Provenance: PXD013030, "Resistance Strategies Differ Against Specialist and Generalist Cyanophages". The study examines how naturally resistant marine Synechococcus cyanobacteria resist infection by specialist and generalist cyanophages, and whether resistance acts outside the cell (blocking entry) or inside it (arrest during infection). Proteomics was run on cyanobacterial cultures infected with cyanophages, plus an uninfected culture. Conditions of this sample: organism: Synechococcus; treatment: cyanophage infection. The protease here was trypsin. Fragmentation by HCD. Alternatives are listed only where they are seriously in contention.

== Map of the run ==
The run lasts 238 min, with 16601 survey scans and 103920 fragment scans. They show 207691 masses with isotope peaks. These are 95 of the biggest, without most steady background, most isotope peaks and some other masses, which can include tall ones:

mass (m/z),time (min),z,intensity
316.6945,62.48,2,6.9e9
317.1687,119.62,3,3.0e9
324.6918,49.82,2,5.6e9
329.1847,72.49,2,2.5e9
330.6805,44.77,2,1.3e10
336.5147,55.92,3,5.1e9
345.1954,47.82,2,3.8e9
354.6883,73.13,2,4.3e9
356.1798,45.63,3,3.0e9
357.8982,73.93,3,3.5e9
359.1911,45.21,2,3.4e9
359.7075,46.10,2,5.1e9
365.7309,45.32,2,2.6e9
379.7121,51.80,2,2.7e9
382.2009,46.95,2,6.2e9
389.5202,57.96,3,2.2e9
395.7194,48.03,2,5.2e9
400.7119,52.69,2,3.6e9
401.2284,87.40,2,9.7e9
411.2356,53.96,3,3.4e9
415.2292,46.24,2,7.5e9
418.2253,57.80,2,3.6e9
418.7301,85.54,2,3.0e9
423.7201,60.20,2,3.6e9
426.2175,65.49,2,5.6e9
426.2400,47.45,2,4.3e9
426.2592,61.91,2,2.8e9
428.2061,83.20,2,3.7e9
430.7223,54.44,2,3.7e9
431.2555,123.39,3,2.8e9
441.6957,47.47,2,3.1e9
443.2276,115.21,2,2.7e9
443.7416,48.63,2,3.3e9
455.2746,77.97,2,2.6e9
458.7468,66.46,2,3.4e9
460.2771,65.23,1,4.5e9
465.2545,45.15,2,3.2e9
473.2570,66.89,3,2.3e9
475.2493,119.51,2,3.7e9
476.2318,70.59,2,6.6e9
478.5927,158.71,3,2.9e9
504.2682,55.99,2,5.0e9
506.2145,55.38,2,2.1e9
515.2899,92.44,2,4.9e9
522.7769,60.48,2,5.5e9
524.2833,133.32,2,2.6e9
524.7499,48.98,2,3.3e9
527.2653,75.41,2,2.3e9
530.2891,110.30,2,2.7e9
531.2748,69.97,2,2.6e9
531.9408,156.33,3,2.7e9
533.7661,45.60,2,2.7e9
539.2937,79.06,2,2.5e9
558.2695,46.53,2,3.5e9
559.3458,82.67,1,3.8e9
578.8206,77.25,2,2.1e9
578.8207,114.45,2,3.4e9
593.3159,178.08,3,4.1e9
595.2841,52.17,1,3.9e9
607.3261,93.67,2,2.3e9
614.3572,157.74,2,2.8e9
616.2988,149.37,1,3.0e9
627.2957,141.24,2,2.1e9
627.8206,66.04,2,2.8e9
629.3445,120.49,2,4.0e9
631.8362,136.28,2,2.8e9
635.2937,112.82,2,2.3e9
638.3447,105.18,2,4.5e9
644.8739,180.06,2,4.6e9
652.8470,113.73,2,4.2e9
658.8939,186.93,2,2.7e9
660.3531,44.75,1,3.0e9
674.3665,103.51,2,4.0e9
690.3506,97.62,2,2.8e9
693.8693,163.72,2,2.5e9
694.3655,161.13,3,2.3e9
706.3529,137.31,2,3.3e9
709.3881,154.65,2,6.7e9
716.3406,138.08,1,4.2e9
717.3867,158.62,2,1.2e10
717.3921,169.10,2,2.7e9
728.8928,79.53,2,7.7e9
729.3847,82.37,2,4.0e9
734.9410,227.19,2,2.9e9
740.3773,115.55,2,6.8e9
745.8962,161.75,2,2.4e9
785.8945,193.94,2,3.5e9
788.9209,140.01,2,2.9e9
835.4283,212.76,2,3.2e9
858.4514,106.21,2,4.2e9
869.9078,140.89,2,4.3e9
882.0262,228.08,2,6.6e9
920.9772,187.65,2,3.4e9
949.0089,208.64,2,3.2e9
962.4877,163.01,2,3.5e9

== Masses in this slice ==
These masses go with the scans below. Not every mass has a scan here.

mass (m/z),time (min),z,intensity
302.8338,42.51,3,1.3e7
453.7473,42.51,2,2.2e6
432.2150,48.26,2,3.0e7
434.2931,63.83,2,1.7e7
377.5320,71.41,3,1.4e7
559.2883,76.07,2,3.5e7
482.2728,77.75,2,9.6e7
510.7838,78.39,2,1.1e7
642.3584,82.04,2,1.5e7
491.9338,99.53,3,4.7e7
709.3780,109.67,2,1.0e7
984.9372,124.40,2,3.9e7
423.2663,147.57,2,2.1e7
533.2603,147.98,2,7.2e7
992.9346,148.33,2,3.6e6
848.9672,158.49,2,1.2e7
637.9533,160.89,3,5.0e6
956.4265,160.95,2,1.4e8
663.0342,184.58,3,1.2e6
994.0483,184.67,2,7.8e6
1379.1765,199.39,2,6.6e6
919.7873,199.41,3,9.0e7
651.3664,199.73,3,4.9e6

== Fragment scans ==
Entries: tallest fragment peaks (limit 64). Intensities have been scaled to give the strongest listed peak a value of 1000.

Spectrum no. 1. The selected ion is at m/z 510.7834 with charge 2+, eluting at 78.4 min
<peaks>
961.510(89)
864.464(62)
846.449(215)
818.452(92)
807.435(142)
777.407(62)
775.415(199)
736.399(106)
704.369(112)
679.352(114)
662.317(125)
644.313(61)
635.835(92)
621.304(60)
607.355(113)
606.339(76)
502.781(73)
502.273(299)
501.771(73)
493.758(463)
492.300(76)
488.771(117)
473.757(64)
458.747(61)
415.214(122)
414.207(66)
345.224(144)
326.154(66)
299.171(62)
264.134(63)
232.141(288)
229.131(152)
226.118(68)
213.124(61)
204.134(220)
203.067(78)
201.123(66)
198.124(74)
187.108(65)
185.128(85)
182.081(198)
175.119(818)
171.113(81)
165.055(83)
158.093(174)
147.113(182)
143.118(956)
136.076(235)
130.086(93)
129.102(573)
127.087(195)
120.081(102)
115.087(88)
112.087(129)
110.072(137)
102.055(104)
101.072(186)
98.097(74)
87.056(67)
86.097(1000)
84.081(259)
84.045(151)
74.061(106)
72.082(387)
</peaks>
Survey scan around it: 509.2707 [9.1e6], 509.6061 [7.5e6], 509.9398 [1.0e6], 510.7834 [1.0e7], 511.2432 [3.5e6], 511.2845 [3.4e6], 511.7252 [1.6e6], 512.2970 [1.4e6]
Fragment ions:
175.119 y1
607.355 y5
736.399 y6
807.435 y7
414.207 b3
662.317 b5
775.415 b6
846.449 b7
158.093 y1-NH3
229.131 y2-NH3
644.313 b5-H2O
415.214 b7-NH3++
818.452 a7
501.771 p-H2O++
502.273 p-NH3++
74.061 immonium T
84.045 immonium E-H2O
86.097 immonium L/I
102.055 immonium E
112.087 immonium R-NH3
120.081 immonium F
Top candidate: (cam)-RAEFTLAR
Confidence: 60%
Other possibilities: something unlisted (40%)

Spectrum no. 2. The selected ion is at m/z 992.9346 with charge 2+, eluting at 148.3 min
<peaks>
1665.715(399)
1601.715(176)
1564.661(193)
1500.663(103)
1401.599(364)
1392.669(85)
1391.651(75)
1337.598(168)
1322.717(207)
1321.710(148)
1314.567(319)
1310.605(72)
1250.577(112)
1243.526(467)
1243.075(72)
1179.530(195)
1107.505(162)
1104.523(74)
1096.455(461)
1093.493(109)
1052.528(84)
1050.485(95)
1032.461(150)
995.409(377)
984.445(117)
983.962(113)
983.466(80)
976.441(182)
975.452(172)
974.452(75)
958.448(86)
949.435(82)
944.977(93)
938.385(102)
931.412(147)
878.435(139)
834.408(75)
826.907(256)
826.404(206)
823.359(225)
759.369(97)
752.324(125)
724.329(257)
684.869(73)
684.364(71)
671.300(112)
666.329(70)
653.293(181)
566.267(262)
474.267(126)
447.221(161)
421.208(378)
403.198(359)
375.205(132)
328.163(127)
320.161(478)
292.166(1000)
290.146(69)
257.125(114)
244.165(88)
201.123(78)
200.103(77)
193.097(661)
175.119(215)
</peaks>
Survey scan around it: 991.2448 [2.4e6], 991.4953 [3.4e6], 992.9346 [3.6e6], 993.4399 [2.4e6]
Fragment ions:
175.119 y1
290.146 y2
752.324 y6
823.359 y7
938.385 y8
995.409 y9
1096.455 y10
1243.526 y11
1314.567 y12
1401.599 y13
1564.661 y14
1665.715 y15
320.161 b2
421.208 b3
671.300 b5
931.412 y9-CH4SO
1032.461 y10-CH4SO
1179.530 y11-CH4SO
1337.598 y13-CH4SO
1500.663 y14-CH4SO
1601.715 y15-CH4SO
403.198 b3-H2O
566.267 b4-H2O
653.293 b5-H2O
724.329 b6-H2O
193.097 a1
292.166 a2
201.123 internal VT
Top candidate: (cam)-YVTYSAFTGDASVM(ox)EDR
Confidence: 70%
Other possibilities: something unlisted (30%)

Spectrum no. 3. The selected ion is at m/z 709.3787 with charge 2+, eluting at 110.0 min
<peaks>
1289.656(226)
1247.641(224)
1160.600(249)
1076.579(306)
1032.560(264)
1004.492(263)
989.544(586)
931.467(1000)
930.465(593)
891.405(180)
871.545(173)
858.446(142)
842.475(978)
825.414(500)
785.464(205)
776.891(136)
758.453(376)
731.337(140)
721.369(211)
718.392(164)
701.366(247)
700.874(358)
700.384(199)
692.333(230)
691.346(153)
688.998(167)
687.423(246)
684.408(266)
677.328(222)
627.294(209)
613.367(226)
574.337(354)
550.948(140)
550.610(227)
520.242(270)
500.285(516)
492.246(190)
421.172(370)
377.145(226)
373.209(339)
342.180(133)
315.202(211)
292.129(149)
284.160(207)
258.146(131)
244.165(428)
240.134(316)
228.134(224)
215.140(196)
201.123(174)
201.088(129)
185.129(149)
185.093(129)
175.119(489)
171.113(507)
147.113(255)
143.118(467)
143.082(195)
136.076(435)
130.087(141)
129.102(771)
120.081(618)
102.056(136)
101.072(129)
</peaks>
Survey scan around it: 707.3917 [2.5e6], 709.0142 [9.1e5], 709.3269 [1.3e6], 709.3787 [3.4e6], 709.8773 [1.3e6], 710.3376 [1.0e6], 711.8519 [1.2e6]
Fragment ions:
175.119 y1
574.337 y5
687.423 y6
758.453 y7
871.545 y8
1160.600 y10
1289.656 y11
258.146 b2
731.337 b6
500.285 y4-NH3
240.134 b2-H2O
700.384 p-H2O++
700.874 p-NH3++
101.072 immonium Q
102.056 immonium E
Top candidate: KEQ(deam)C(cam)LALGTQLR
Confidence: 95%

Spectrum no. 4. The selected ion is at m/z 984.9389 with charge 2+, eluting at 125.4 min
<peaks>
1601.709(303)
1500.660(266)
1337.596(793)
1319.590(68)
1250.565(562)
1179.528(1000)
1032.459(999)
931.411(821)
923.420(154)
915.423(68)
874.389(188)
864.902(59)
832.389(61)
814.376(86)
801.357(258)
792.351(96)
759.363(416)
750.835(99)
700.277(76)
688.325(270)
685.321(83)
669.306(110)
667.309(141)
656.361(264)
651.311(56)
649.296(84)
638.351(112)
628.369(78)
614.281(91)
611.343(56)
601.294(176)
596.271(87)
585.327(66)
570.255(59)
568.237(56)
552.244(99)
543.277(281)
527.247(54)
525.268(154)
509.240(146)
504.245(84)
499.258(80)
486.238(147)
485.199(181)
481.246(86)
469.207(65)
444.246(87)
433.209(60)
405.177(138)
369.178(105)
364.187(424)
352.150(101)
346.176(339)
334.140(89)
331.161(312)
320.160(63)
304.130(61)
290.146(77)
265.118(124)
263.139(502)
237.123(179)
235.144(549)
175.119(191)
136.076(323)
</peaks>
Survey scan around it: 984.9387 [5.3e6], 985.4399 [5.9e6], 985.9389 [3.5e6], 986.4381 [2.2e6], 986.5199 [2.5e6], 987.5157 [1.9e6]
Fragment ions:
175.119 y1
290.146 y2
649.296 y5
263.139 b2
364.187 b3
527.247 b4
614.281 b5
685.321 b6
832.389 b7
346.176 b3-H2O
509.240 b4-H2O
596.271 b5-H2O
667.309 b6-H2O
814.376 b7-H2O
915.423 b8-H2O
235.144 a2
499.258 a4
320.160 internal AFT
334.140 internal TYS-H2O
352.150 internal TYS
469.207 internal YSAF
136.076 immonium Y
Top candidate: YVTYSAFTGD(cam)ASVMEDR
Confidence: 60%
Other possibilities: YVTYSAFTGDASVM(cam)EDR (5%); something unlisted (35%)
Same sequence; the site is what is uncertain.

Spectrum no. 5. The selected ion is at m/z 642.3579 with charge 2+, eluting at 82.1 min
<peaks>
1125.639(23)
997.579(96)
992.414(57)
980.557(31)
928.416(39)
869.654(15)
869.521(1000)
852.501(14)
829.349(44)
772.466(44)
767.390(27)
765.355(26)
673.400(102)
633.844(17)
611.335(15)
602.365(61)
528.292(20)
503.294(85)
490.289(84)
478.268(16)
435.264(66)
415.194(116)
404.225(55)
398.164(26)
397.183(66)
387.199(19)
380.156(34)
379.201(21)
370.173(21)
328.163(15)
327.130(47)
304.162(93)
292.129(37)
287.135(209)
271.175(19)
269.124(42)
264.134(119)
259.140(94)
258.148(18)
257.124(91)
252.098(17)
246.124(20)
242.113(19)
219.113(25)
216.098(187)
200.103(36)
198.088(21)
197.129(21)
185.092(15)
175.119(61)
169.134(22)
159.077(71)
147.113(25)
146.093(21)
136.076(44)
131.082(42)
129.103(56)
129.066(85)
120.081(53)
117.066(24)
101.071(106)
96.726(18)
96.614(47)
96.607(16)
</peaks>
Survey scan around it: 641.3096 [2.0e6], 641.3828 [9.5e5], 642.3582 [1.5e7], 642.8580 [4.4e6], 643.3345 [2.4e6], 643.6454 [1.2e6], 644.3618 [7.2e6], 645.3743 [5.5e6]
Fragment ions:
175.119 y1
404.225 y3
503.294 y4
602.365 y5
673.400 y6
772.466 y7
869.521 y8
435.264 y8++
997.579 y9
1125.639 y11
159.077 b2
216.098 b3
287.135 b4
415.194 b5
387.199 y3-NH3
852.501 y8-NH3
980.557 y9-NH3
490.289 y9-H2O++
198.088 b3-H2O
269.124 b4-H2O
397.183 b5-H2O
398.164 b5-NH3
131.082 a2
259.140 a4
633.844 p-NH3++
129.066 internal AG
169.134 internal PV-CO
197.129 internal PV
200.103 internal AQ
257.124 internal GAQ
328.163 internal AGAQ
101.071 immonium Q
Top candidate: SAGAQPVAVVTQR
Confidence: 99%

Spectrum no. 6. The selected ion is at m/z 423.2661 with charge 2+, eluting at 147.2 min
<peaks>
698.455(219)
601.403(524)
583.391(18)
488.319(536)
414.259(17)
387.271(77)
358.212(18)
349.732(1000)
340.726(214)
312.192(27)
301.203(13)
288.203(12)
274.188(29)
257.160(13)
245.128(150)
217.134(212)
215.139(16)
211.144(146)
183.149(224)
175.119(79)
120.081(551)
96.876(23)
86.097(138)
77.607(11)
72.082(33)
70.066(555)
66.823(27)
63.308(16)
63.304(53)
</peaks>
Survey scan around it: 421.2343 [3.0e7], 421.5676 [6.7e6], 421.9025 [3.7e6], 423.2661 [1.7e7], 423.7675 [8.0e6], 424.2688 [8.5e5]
Fragment ions:
175.119 y1
274.188 y2
387.271 y3
488.319 y4
601.403 y5
301.203 y5++
698.455 y6
349.732 y6++
245.128 b2
358.212 b3
257.160 y2-NH3
583.391 y5-H2O
340.726 y6-H2O++
217.134 a2
414.259 p-H2O++
183.149 internal PL-CO
211.144 internal PL
215.139 internal LT
312.192 internal PLT
70.066 immonium P
72.082 immonium V
86.097 immonium L/I
120.081 immonium F
Top candidate: FPLTLVR
Confidence: 99%

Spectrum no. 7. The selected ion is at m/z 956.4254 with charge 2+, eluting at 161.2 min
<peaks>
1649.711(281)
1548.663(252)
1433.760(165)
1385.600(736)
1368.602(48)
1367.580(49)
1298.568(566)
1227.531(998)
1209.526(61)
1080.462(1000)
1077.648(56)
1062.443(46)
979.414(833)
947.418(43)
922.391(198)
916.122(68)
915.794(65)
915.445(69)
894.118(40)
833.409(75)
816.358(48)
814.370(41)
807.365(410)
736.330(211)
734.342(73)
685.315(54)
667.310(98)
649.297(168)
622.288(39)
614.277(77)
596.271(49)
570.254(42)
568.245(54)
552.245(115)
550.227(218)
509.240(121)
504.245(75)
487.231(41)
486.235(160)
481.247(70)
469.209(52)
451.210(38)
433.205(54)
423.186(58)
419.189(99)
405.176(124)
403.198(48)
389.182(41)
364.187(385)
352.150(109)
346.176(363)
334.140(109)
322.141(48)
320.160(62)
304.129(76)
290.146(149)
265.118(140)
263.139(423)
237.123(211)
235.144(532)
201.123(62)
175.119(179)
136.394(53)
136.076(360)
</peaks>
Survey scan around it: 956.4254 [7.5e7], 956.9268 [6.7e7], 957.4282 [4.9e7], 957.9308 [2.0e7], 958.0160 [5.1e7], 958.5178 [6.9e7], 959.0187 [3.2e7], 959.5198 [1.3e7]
Fragment ions:
175.119 y1
290.146 y2
419.189 y3
550.227 y4
649.297 y5
736.330 y6
807.365 y7
922.391 y8
979.414 y9
1080.462 y10
1227.531 y11
1298.568 y12
1385.600 y13
1548.663 y14
1649.711 y15
263.139 b2
364.187 b3
614.277 b5
685.315 b6
1062.443 y10-H2O
1209.526 y11-H2O
1367.580 y13-H2O
816.358 y15-H2O++
346.176 b3-H2O
509.240 b4-H2O
596.271 b5-H2O
667.310 b6-H2O
814.370 b7-H2O
235.144 a2
947.418 p-H2O++
201.123 internal VT
237.123 internal TY-CO
265.118 internal TY
304.129 internal YSA-H2O
320.160 internal AFT
322.141 internal YSA
334.140 internal TYS-H2O
352.150 internal TYS
423.186 internal TYSA
469.209 internal YSAF
136.076 immonium Y
Top candidate: YVTYSAFTGDASVMEDR
Confidence: 99%

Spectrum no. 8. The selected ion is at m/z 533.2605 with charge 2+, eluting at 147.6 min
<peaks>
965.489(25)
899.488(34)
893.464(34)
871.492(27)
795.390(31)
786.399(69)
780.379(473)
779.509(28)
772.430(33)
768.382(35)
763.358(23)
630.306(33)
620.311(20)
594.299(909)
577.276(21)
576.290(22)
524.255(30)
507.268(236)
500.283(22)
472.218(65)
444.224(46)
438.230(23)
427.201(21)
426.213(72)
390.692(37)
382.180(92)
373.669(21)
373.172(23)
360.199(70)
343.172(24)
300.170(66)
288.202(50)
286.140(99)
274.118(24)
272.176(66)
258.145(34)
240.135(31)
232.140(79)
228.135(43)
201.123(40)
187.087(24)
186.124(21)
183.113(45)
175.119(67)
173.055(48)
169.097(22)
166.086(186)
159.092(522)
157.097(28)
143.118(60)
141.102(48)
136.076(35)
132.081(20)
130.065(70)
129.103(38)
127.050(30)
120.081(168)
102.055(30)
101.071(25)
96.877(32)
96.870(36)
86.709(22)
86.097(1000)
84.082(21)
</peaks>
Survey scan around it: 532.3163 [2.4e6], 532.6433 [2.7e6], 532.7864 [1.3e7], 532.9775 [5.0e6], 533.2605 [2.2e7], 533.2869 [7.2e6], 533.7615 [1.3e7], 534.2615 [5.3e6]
Fragment ions:
175.119 y1
232.140 y2
360.199 y3
507.268 y4
594.299 y5
780.379 y6
390.692 y6++
893.464 y7
173.055 b2
286.140 b3
472.218 b4
343.172 y3-NH3
576.290 y5-H2O
577.276 y5-NH3
763.358 y6-NH3
382.180 y6-NH3++
438.230 y7-H2O++
258.145 a3
444.224 a4
524.255 p-H2O++
272.176 internal LW-CO
274.118 internal WS
300.170 internal LW
86.097 immonium L/I
101.071 immonium Q
120.081 immonium F
159.092 immonium W
Top candidate: GDLWSFQGR
Confidence: 99%

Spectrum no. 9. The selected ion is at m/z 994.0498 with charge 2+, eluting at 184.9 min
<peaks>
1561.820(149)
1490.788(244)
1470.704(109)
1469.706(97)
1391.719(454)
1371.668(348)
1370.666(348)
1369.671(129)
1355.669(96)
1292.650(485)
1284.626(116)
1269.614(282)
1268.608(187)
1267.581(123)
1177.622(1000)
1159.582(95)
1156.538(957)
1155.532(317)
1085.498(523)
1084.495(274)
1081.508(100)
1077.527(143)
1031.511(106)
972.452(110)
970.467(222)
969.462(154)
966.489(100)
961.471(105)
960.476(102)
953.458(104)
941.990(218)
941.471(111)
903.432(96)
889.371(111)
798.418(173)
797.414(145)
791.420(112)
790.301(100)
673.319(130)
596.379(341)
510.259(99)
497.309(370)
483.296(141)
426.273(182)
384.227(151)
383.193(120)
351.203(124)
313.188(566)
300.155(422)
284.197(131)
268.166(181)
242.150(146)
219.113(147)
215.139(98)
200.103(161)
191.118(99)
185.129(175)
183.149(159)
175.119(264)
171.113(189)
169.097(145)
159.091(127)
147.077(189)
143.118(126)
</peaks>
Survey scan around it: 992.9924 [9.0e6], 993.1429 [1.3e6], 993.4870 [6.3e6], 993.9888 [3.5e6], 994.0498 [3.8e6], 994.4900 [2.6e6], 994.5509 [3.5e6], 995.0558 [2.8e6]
Fragment ions:
1177.622 y12
1292.650 y13
1391.719 y14
1490.788 y15
1561.820 y16
185.129 b2
313.188 b3
426.273 b4
497.309 b5
596.379 b6
284.197 internal LAV
384.227 internal AQLA
Top candidate: LAQLAVVDPGSFSNVVATAK
Confidence: 90%

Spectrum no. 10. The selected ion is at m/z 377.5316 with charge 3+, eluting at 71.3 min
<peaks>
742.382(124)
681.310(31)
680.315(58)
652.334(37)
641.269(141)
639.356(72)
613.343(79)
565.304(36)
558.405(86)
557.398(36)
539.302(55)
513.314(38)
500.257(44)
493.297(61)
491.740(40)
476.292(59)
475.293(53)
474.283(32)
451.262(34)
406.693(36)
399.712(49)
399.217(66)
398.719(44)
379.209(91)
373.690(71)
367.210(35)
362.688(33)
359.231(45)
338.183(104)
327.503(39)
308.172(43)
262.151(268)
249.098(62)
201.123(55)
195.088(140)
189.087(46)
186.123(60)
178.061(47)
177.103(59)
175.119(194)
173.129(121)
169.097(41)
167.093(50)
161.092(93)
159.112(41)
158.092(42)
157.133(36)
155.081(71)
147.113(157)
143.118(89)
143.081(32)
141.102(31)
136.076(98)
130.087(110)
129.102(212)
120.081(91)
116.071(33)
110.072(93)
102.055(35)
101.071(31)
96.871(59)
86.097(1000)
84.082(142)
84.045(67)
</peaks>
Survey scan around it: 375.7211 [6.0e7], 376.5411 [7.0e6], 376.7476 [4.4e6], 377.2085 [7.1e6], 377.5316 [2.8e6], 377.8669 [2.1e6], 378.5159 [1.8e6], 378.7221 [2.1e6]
Fragment ions:
175.119 y1
613.343 y5
742.382 y6
189.087 b2
158.092 y1-NH3
362.688 y6-H2O++
161.092 a2
84.045 immonium E-H2O
86.097 immonium L/I
102.055 immonium E
110.072 immonium H
Top candidate: TSSIESTLHR
Confidence: 90%

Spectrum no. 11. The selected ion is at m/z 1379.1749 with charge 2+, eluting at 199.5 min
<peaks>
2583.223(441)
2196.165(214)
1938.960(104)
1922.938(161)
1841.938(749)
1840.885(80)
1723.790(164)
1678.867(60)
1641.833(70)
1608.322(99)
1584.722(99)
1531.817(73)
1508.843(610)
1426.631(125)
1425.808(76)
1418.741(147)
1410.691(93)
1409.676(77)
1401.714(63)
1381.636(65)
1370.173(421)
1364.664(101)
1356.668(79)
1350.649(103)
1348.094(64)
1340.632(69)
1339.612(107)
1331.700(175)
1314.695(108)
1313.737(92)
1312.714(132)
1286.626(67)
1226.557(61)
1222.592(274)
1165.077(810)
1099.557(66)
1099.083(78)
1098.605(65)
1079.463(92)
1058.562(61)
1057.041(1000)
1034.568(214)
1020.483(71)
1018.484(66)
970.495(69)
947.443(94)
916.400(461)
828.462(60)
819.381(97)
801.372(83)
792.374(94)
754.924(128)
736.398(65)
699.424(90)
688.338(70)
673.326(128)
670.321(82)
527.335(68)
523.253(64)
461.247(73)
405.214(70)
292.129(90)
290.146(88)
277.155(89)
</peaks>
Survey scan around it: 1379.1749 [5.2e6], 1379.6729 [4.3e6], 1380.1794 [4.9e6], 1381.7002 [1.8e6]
Fragment ions:
290.146 y2
736.398 y6
1034.568 y9
1331.700 y12
1418.741 y13
1531.817 y14
1678.867 y15
1841.938 y16
1057.041 y18++
1165.077 y20++
1222.592 y21++
801.372 b7
916.400 b8
1079.463 b9
1339.612 b11
1426.631 b12
1723.790 b15
947.443 b17++
2583.223 b23
1401.714 y13-NH3
1938.960 y17-H2O
1370.173 p-H2O++
292.129 internal QY
Top candidate: IAEDTDRDYFLSPAEAVQYGLIDR
Confidence: 99%

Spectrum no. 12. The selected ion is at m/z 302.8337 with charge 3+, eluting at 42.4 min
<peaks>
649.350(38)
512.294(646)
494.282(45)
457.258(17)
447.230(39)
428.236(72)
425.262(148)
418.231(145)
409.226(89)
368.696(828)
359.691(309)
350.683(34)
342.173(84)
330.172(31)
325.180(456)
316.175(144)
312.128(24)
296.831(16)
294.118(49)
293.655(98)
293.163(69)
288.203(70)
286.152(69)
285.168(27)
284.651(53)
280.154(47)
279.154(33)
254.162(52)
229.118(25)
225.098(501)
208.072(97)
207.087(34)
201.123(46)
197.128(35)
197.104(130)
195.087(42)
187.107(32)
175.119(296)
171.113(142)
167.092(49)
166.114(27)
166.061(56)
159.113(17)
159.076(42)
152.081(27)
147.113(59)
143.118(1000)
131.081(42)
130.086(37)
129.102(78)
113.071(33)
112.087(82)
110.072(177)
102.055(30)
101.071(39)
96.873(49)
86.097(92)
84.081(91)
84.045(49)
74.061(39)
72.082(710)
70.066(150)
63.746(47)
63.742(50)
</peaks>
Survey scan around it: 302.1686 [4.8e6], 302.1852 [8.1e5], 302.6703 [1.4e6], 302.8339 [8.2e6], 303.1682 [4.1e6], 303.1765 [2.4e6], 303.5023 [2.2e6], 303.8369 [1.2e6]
Fragment ions:
175.119 y1
288.203 y2
425.262 y3
512.294 y4
649.350 y5
325.180 y5++
368.696 y6++
418.231 y7++
279.154 y7+++
171.113 b2
494.282 y4-H2O
316.175 y5-H2O++
359.691 y6-H2O++
409.226 y7-H2O++
143.118 a2
296.831 p-H2O+++
159.113 internal VS-CO
187.107 internal VS
197.104 internal SH-CO
207.087 internal SH-H2O
225.098 internal SH
294.118 internal SHS-H2O
312.128 internal SHS
72.082 immonium V
86.097 immonium L/I
110.072 immonium H
112.087 immonium R-NH3
Top candidate: AVSHSHIR
Confidence: 99%

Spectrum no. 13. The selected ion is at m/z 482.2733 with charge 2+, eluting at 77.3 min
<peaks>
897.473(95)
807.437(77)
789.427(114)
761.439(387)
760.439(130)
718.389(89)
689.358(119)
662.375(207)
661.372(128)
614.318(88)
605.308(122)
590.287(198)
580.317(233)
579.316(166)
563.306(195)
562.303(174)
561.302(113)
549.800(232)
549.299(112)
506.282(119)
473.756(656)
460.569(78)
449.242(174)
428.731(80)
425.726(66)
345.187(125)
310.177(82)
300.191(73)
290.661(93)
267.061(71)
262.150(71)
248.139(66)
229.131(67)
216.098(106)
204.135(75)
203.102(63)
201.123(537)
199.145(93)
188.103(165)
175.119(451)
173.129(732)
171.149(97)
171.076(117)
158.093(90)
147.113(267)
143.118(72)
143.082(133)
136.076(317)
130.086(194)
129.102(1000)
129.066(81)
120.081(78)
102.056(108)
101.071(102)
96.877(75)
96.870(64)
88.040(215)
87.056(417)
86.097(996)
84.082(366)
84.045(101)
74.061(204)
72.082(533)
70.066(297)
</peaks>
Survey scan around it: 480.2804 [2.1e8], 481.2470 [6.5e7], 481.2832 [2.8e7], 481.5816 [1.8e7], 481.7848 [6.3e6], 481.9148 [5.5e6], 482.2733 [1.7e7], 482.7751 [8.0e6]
Fragment ions:
175.119 y1
807.437 y7
605.308 b5
718.389 b6
789.427 b7
158.093 y1-NH3
229.131 y2-NH3
473.756 p-NH3++
74.061 immonium T
84.045 immonium E-H2O
86.097 immonium L/I
102.056 immonium E
120.081 immonium F
Top candidate: RAEFTLAR
Confidence: 95%

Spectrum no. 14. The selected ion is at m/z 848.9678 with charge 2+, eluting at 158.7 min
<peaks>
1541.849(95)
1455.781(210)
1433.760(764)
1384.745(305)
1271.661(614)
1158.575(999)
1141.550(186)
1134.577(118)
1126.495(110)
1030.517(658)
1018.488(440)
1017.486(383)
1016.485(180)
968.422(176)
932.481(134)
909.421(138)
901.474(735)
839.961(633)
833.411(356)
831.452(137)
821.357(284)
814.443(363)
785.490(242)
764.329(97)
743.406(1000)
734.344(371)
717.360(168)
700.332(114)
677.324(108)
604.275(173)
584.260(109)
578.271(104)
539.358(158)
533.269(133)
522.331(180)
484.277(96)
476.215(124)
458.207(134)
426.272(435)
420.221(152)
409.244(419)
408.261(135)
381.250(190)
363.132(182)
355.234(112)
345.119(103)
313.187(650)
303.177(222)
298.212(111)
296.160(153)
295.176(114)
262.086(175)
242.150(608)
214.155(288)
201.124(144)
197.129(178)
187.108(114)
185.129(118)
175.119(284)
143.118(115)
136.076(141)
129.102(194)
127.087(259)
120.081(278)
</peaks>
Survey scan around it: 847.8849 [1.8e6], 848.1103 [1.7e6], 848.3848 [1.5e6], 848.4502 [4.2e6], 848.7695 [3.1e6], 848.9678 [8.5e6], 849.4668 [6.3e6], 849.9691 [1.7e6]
Fragment ions:
175.119 y1
303.177 y2
533.269 y4
743.406 y6
814.443 y7
901.474 y8
1030.517 y9
1158.575 y10
1271.661 y11
1384.745 y12
1455.781 y13
242.150 b2
313.187 b3
426.272 b4
539.358 b5
1141.550 y10-NH3
295.176 b3-H2O
296.160 b3-NH3
408.261 b4-H2O
409.244 b4-NH3
522.331 b5-NH3
214.155 a2
839.961 p-H2O++
185.129 internal LA
298.212 internal LAL
355.234 internal LLQ
484.277 internal LLQE
Top candidate: QLALLQESAPLTEQR
Confidence: 99%

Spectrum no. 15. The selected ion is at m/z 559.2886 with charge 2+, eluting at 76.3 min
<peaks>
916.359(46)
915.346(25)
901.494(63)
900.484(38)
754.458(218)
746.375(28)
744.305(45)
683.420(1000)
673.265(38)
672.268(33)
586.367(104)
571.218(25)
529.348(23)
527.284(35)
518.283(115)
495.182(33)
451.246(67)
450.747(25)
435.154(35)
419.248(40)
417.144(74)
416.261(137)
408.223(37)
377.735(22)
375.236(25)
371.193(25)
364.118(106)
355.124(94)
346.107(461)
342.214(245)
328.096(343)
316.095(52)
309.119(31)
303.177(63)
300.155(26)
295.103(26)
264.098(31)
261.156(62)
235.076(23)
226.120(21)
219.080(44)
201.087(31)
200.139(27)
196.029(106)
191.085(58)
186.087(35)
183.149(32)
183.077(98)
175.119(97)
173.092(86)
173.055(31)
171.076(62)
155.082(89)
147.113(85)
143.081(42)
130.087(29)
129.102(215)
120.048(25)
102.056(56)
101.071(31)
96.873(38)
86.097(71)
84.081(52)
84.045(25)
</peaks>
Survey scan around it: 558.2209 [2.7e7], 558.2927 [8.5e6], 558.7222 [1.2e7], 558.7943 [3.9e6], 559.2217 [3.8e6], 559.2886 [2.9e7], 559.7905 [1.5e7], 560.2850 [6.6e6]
Fragment ions:
175.119 y1
303.177 y2
416.261 y3
529.348 y4
586.367 y5
683.420 y6
342.214 y6++
754.458 y7
377.735 y7++
901.494 y8
451.246 y8++
364.118 b3
435.154 b4
419.248 y8-CH4SO++
346.107 b3-H2O
417.144 b4-H2O
571.218 b6-H2O
102.056 a1
155.082 internal PG
191.085 internal M(ox)A-CO
219.080 internal M(ox)A
226.120 internal APG
235.076 internal SM(ox)
84.045 immonium E-H2O
86.097 immonium L/I
101.071 immonium Q
Top candidate: ESM(ox)APGIIQR
Confidence: 99%

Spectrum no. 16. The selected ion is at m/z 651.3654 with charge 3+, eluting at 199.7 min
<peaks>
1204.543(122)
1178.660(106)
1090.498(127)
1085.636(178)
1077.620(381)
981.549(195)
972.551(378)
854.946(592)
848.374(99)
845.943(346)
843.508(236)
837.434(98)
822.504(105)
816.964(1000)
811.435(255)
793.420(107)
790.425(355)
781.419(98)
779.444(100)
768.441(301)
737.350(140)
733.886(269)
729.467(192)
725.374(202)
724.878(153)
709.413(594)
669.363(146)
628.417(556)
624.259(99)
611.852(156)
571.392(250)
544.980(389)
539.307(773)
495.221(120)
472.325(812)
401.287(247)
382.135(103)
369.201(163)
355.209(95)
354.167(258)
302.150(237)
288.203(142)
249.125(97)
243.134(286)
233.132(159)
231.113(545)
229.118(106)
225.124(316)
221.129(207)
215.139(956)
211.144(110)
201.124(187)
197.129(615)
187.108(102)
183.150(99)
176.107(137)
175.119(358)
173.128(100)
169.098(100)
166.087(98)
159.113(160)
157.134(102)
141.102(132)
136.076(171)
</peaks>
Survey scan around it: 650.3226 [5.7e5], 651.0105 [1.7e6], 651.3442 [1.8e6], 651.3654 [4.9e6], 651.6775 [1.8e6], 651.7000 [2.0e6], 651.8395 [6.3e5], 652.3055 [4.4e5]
Fragment ions:
175.119 y1
369.201 y3
539.307 y5
709.413 y7
355.209 y7++
822.504 y8
1077.620 y11
1178.660 y12
768.441 y15++
816.964 y16++
544.980 y16+++
249.125 b2
233.132 y4-NH3++
231.113 b2-H2O
302.150 b3-H2O
221.129 a2
Top candidate: FTAPPLFTPSAIGIGLGHR
Confidence: 99%
Apparently also in the isolation window: EIELEDHIENTGVALIR (3+), giving b2 243.134, y2 288.203, y3 401.287, y4 472.325, y5 571.392, y6 628.417, y7 729.467, y8 843.508, y9 972.551, y10 1085.636

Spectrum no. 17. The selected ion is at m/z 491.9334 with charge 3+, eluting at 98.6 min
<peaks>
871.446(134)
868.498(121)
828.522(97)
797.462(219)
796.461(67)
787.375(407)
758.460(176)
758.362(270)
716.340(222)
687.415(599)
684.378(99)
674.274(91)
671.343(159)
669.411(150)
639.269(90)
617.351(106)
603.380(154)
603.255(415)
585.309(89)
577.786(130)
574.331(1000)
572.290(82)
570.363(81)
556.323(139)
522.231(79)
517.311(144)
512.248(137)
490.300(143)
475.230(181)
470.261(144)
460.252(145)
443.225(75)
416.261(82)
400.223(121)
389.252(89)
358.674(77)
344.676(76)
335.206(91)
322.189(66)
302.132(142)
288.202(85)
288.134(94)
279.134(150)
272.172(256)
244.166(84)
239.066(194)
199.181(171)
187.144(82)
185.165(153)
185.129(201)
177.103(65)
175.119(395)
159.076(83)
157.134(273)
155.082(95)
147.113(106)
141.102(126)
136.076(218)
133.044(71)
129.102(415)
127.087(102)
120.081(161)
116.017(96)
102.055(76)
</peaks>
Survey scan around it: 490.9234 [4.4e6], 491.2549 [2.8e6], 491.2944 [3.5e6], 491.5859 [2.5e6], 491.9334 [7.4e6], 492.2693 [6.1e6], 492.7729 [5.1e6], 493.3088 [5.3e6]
Compared with scan 3, the neutral mass is about 56.04 Da heavier. The peaks in common include that scan's y1, y5, y6 and y7. Shifted by that mass: scan 3's b6 to 787.375.
Fragment ions:
175.119 y1
288.202 y2
416.261 y3
517.311 y4
574.331 y5
687.415 y6
758.460 y7
443.225 b3
603.255 b4
302.132 b4++
716.340 b5
358.674 b5++
787.375 b6
556.323 y5-H2O
669.411 y6-H2O
335.206 y6-H2O++
133.044 immonium C(cam)
Top candidate: KE(cam)QC(cam)LALGTQLR
Confidence: 60%
Other possibilities: (cam)-KEQC(cam)LALGTQLR (5%); K(cam)EQC(cam)LALGTQLR (5%); something unlisted (30%)
Same sequence; the site is what is uncertain.

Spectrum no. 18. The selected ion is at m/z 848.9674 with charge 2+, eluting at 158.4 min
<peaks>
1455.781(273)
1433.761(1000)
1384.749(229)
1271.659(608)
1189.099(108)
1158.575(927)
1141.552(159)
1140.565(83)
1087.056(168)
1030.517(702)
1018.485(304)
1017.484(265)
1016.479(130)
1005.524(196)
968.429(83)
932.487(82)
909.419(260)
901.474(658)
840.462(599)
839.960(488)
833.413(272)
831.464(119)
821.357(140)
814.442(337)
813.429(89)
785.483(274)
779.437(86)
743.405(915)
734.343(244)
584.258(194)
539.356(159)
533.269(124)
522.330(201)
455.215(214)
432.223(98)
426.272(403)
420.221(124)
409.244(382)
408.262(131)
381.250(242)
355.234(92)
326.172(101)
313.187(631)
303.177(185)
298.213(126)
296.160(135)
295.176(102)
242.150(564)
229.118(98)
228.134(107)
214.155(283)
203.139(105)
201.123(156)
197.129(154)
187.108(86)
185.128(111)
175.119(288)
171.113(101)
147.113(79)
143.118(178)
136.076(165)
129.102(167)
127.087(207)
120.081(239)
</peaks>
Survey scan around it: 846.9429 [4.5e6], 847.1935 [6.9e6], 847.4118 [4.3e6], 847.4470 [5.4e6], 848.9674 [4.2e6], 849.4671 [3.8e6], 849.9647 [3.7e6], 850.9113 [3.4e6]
Same precursor as scan 14 and at about the same time. The peaks in common include that scan's y6, y7, y8, y9, y10, y11, y12 and y13.
Fragment ions:
175.119 y1
303.177 y2
432.223 y3
533.269 y4
743.405 y6
814.442 y7
901.474 y8
1030.517 y9
1158.575 y10
1271.659 y11
1384.749 y12
1455.781 y13
242.150 b2
313.187 b3
426.272 b4
539.356 b5
1140.565 y10-H2O
1141.552 y10-NH3
295.176 b3-H2O
296.160 b3-NH3
408.262 b4-H2O
409.244 b4-NH3
522.330 b5-NH3
779.437 b7-NH3
214.155 a2
839.960 p-H2O++
185.128 internal LA
298.213 internal LAL
355.234 internal LLQ
840.462 p-H2O++ iso1
Top candidate: QLALLQESAPLTEQR
Confidence: 99%

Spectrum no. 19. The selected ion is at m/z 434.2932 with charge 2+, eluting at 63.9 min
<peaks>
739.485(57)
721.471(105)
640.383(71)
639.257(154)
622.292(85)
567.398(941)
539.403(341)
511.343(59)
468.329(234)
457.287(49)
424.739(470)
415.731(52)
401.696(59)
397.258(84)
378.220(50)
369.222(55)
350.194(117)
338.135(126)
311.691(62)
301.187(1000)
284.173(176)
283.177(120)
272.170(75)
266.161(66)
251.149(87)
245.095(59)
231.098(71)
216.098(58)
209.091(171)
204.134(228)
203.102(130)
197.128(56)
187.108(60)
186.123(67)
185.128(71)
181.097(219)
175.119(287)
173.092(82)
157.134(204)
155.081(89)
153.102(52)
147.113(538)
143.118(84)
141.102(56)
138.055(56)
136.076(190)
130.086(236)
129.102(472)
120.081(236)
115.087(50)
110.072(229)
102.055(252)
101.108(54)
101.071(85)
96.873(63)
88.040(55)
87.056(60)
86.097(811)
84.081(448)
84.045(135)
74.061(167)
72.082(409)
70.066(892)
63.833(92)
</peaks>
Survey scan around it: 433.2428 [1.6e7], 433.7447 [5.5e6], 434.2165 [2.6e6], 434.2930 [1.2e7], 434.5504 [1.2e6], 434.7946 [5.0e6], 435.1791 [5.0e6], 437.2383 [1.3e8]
Fragment ions:
147.113 y1
204.134 y2
301.187 y3
468.329 b4
567.398 b5
721.471 b7
129.102 y1-H2O
130.086 y1-NH3
186.123 y2-H2O
187.108 y2-NH3
283.177 y3-H2O
539.403 a5
155.081 internal PG
197.128 internal VP
70.066 immonium P
72.082 immonium V
84.081 immonium K-NH3
86.097 immonium L/I
101.108 immonium K
Top candidate: RVIVVPGK
Confidence: 95%

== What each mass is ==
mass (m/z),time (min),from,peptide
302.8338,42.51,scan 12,AVSHSHIR
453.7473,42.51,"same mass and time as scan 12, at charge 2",AVSHSHIR
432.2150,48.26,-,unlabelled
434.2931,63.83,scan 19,RVIVVPGK
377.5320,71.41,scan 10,TSSIESTLHR
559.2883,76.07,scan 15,ESM(ox)APGIIQR
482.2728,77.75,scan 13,RAEFTLAR
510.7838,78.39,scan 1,(cam)-RAEFTLAR (uncertain)
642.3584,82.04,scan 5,SAGAQPVAVVTQR
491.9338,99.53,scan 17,KE(cam)QC(cam)LALGTQLR (uncertain)
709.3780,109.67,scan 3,KEQ(deam)C(cam)LALGTQLR
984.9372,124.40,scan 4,YVTYSAFTGD(cam)ASVMEDR (uncertain)
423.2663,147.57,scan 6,FPLTLVR
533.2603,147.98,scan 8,GDLWSFQGR
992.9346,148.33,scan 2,(cam)-YVTYSAFTGDASVM(ox)EDR (uncertain)
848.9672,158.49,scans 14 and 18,QLALLQESAPLTEQR
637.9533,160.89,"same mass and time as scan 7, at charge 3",YVTYSAFTGDASVMEDR
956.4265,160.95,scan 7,YVTYSAFTGDASVMEDR
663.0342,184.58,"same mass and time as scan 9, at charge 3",LAQLAVVDPGSFSNVVATAK
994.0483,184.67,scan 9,LAQLAVVDPGSFSNVVATAK
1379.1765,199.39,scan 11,IAEDTDRDYFLSPAEAVQYGLIDR
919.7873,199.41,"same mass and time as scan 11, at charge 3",IAEDTDRDYFLSPAEAVQYGLIDR
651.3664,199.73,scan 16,FTAPPLFTPSAIGIGLGHR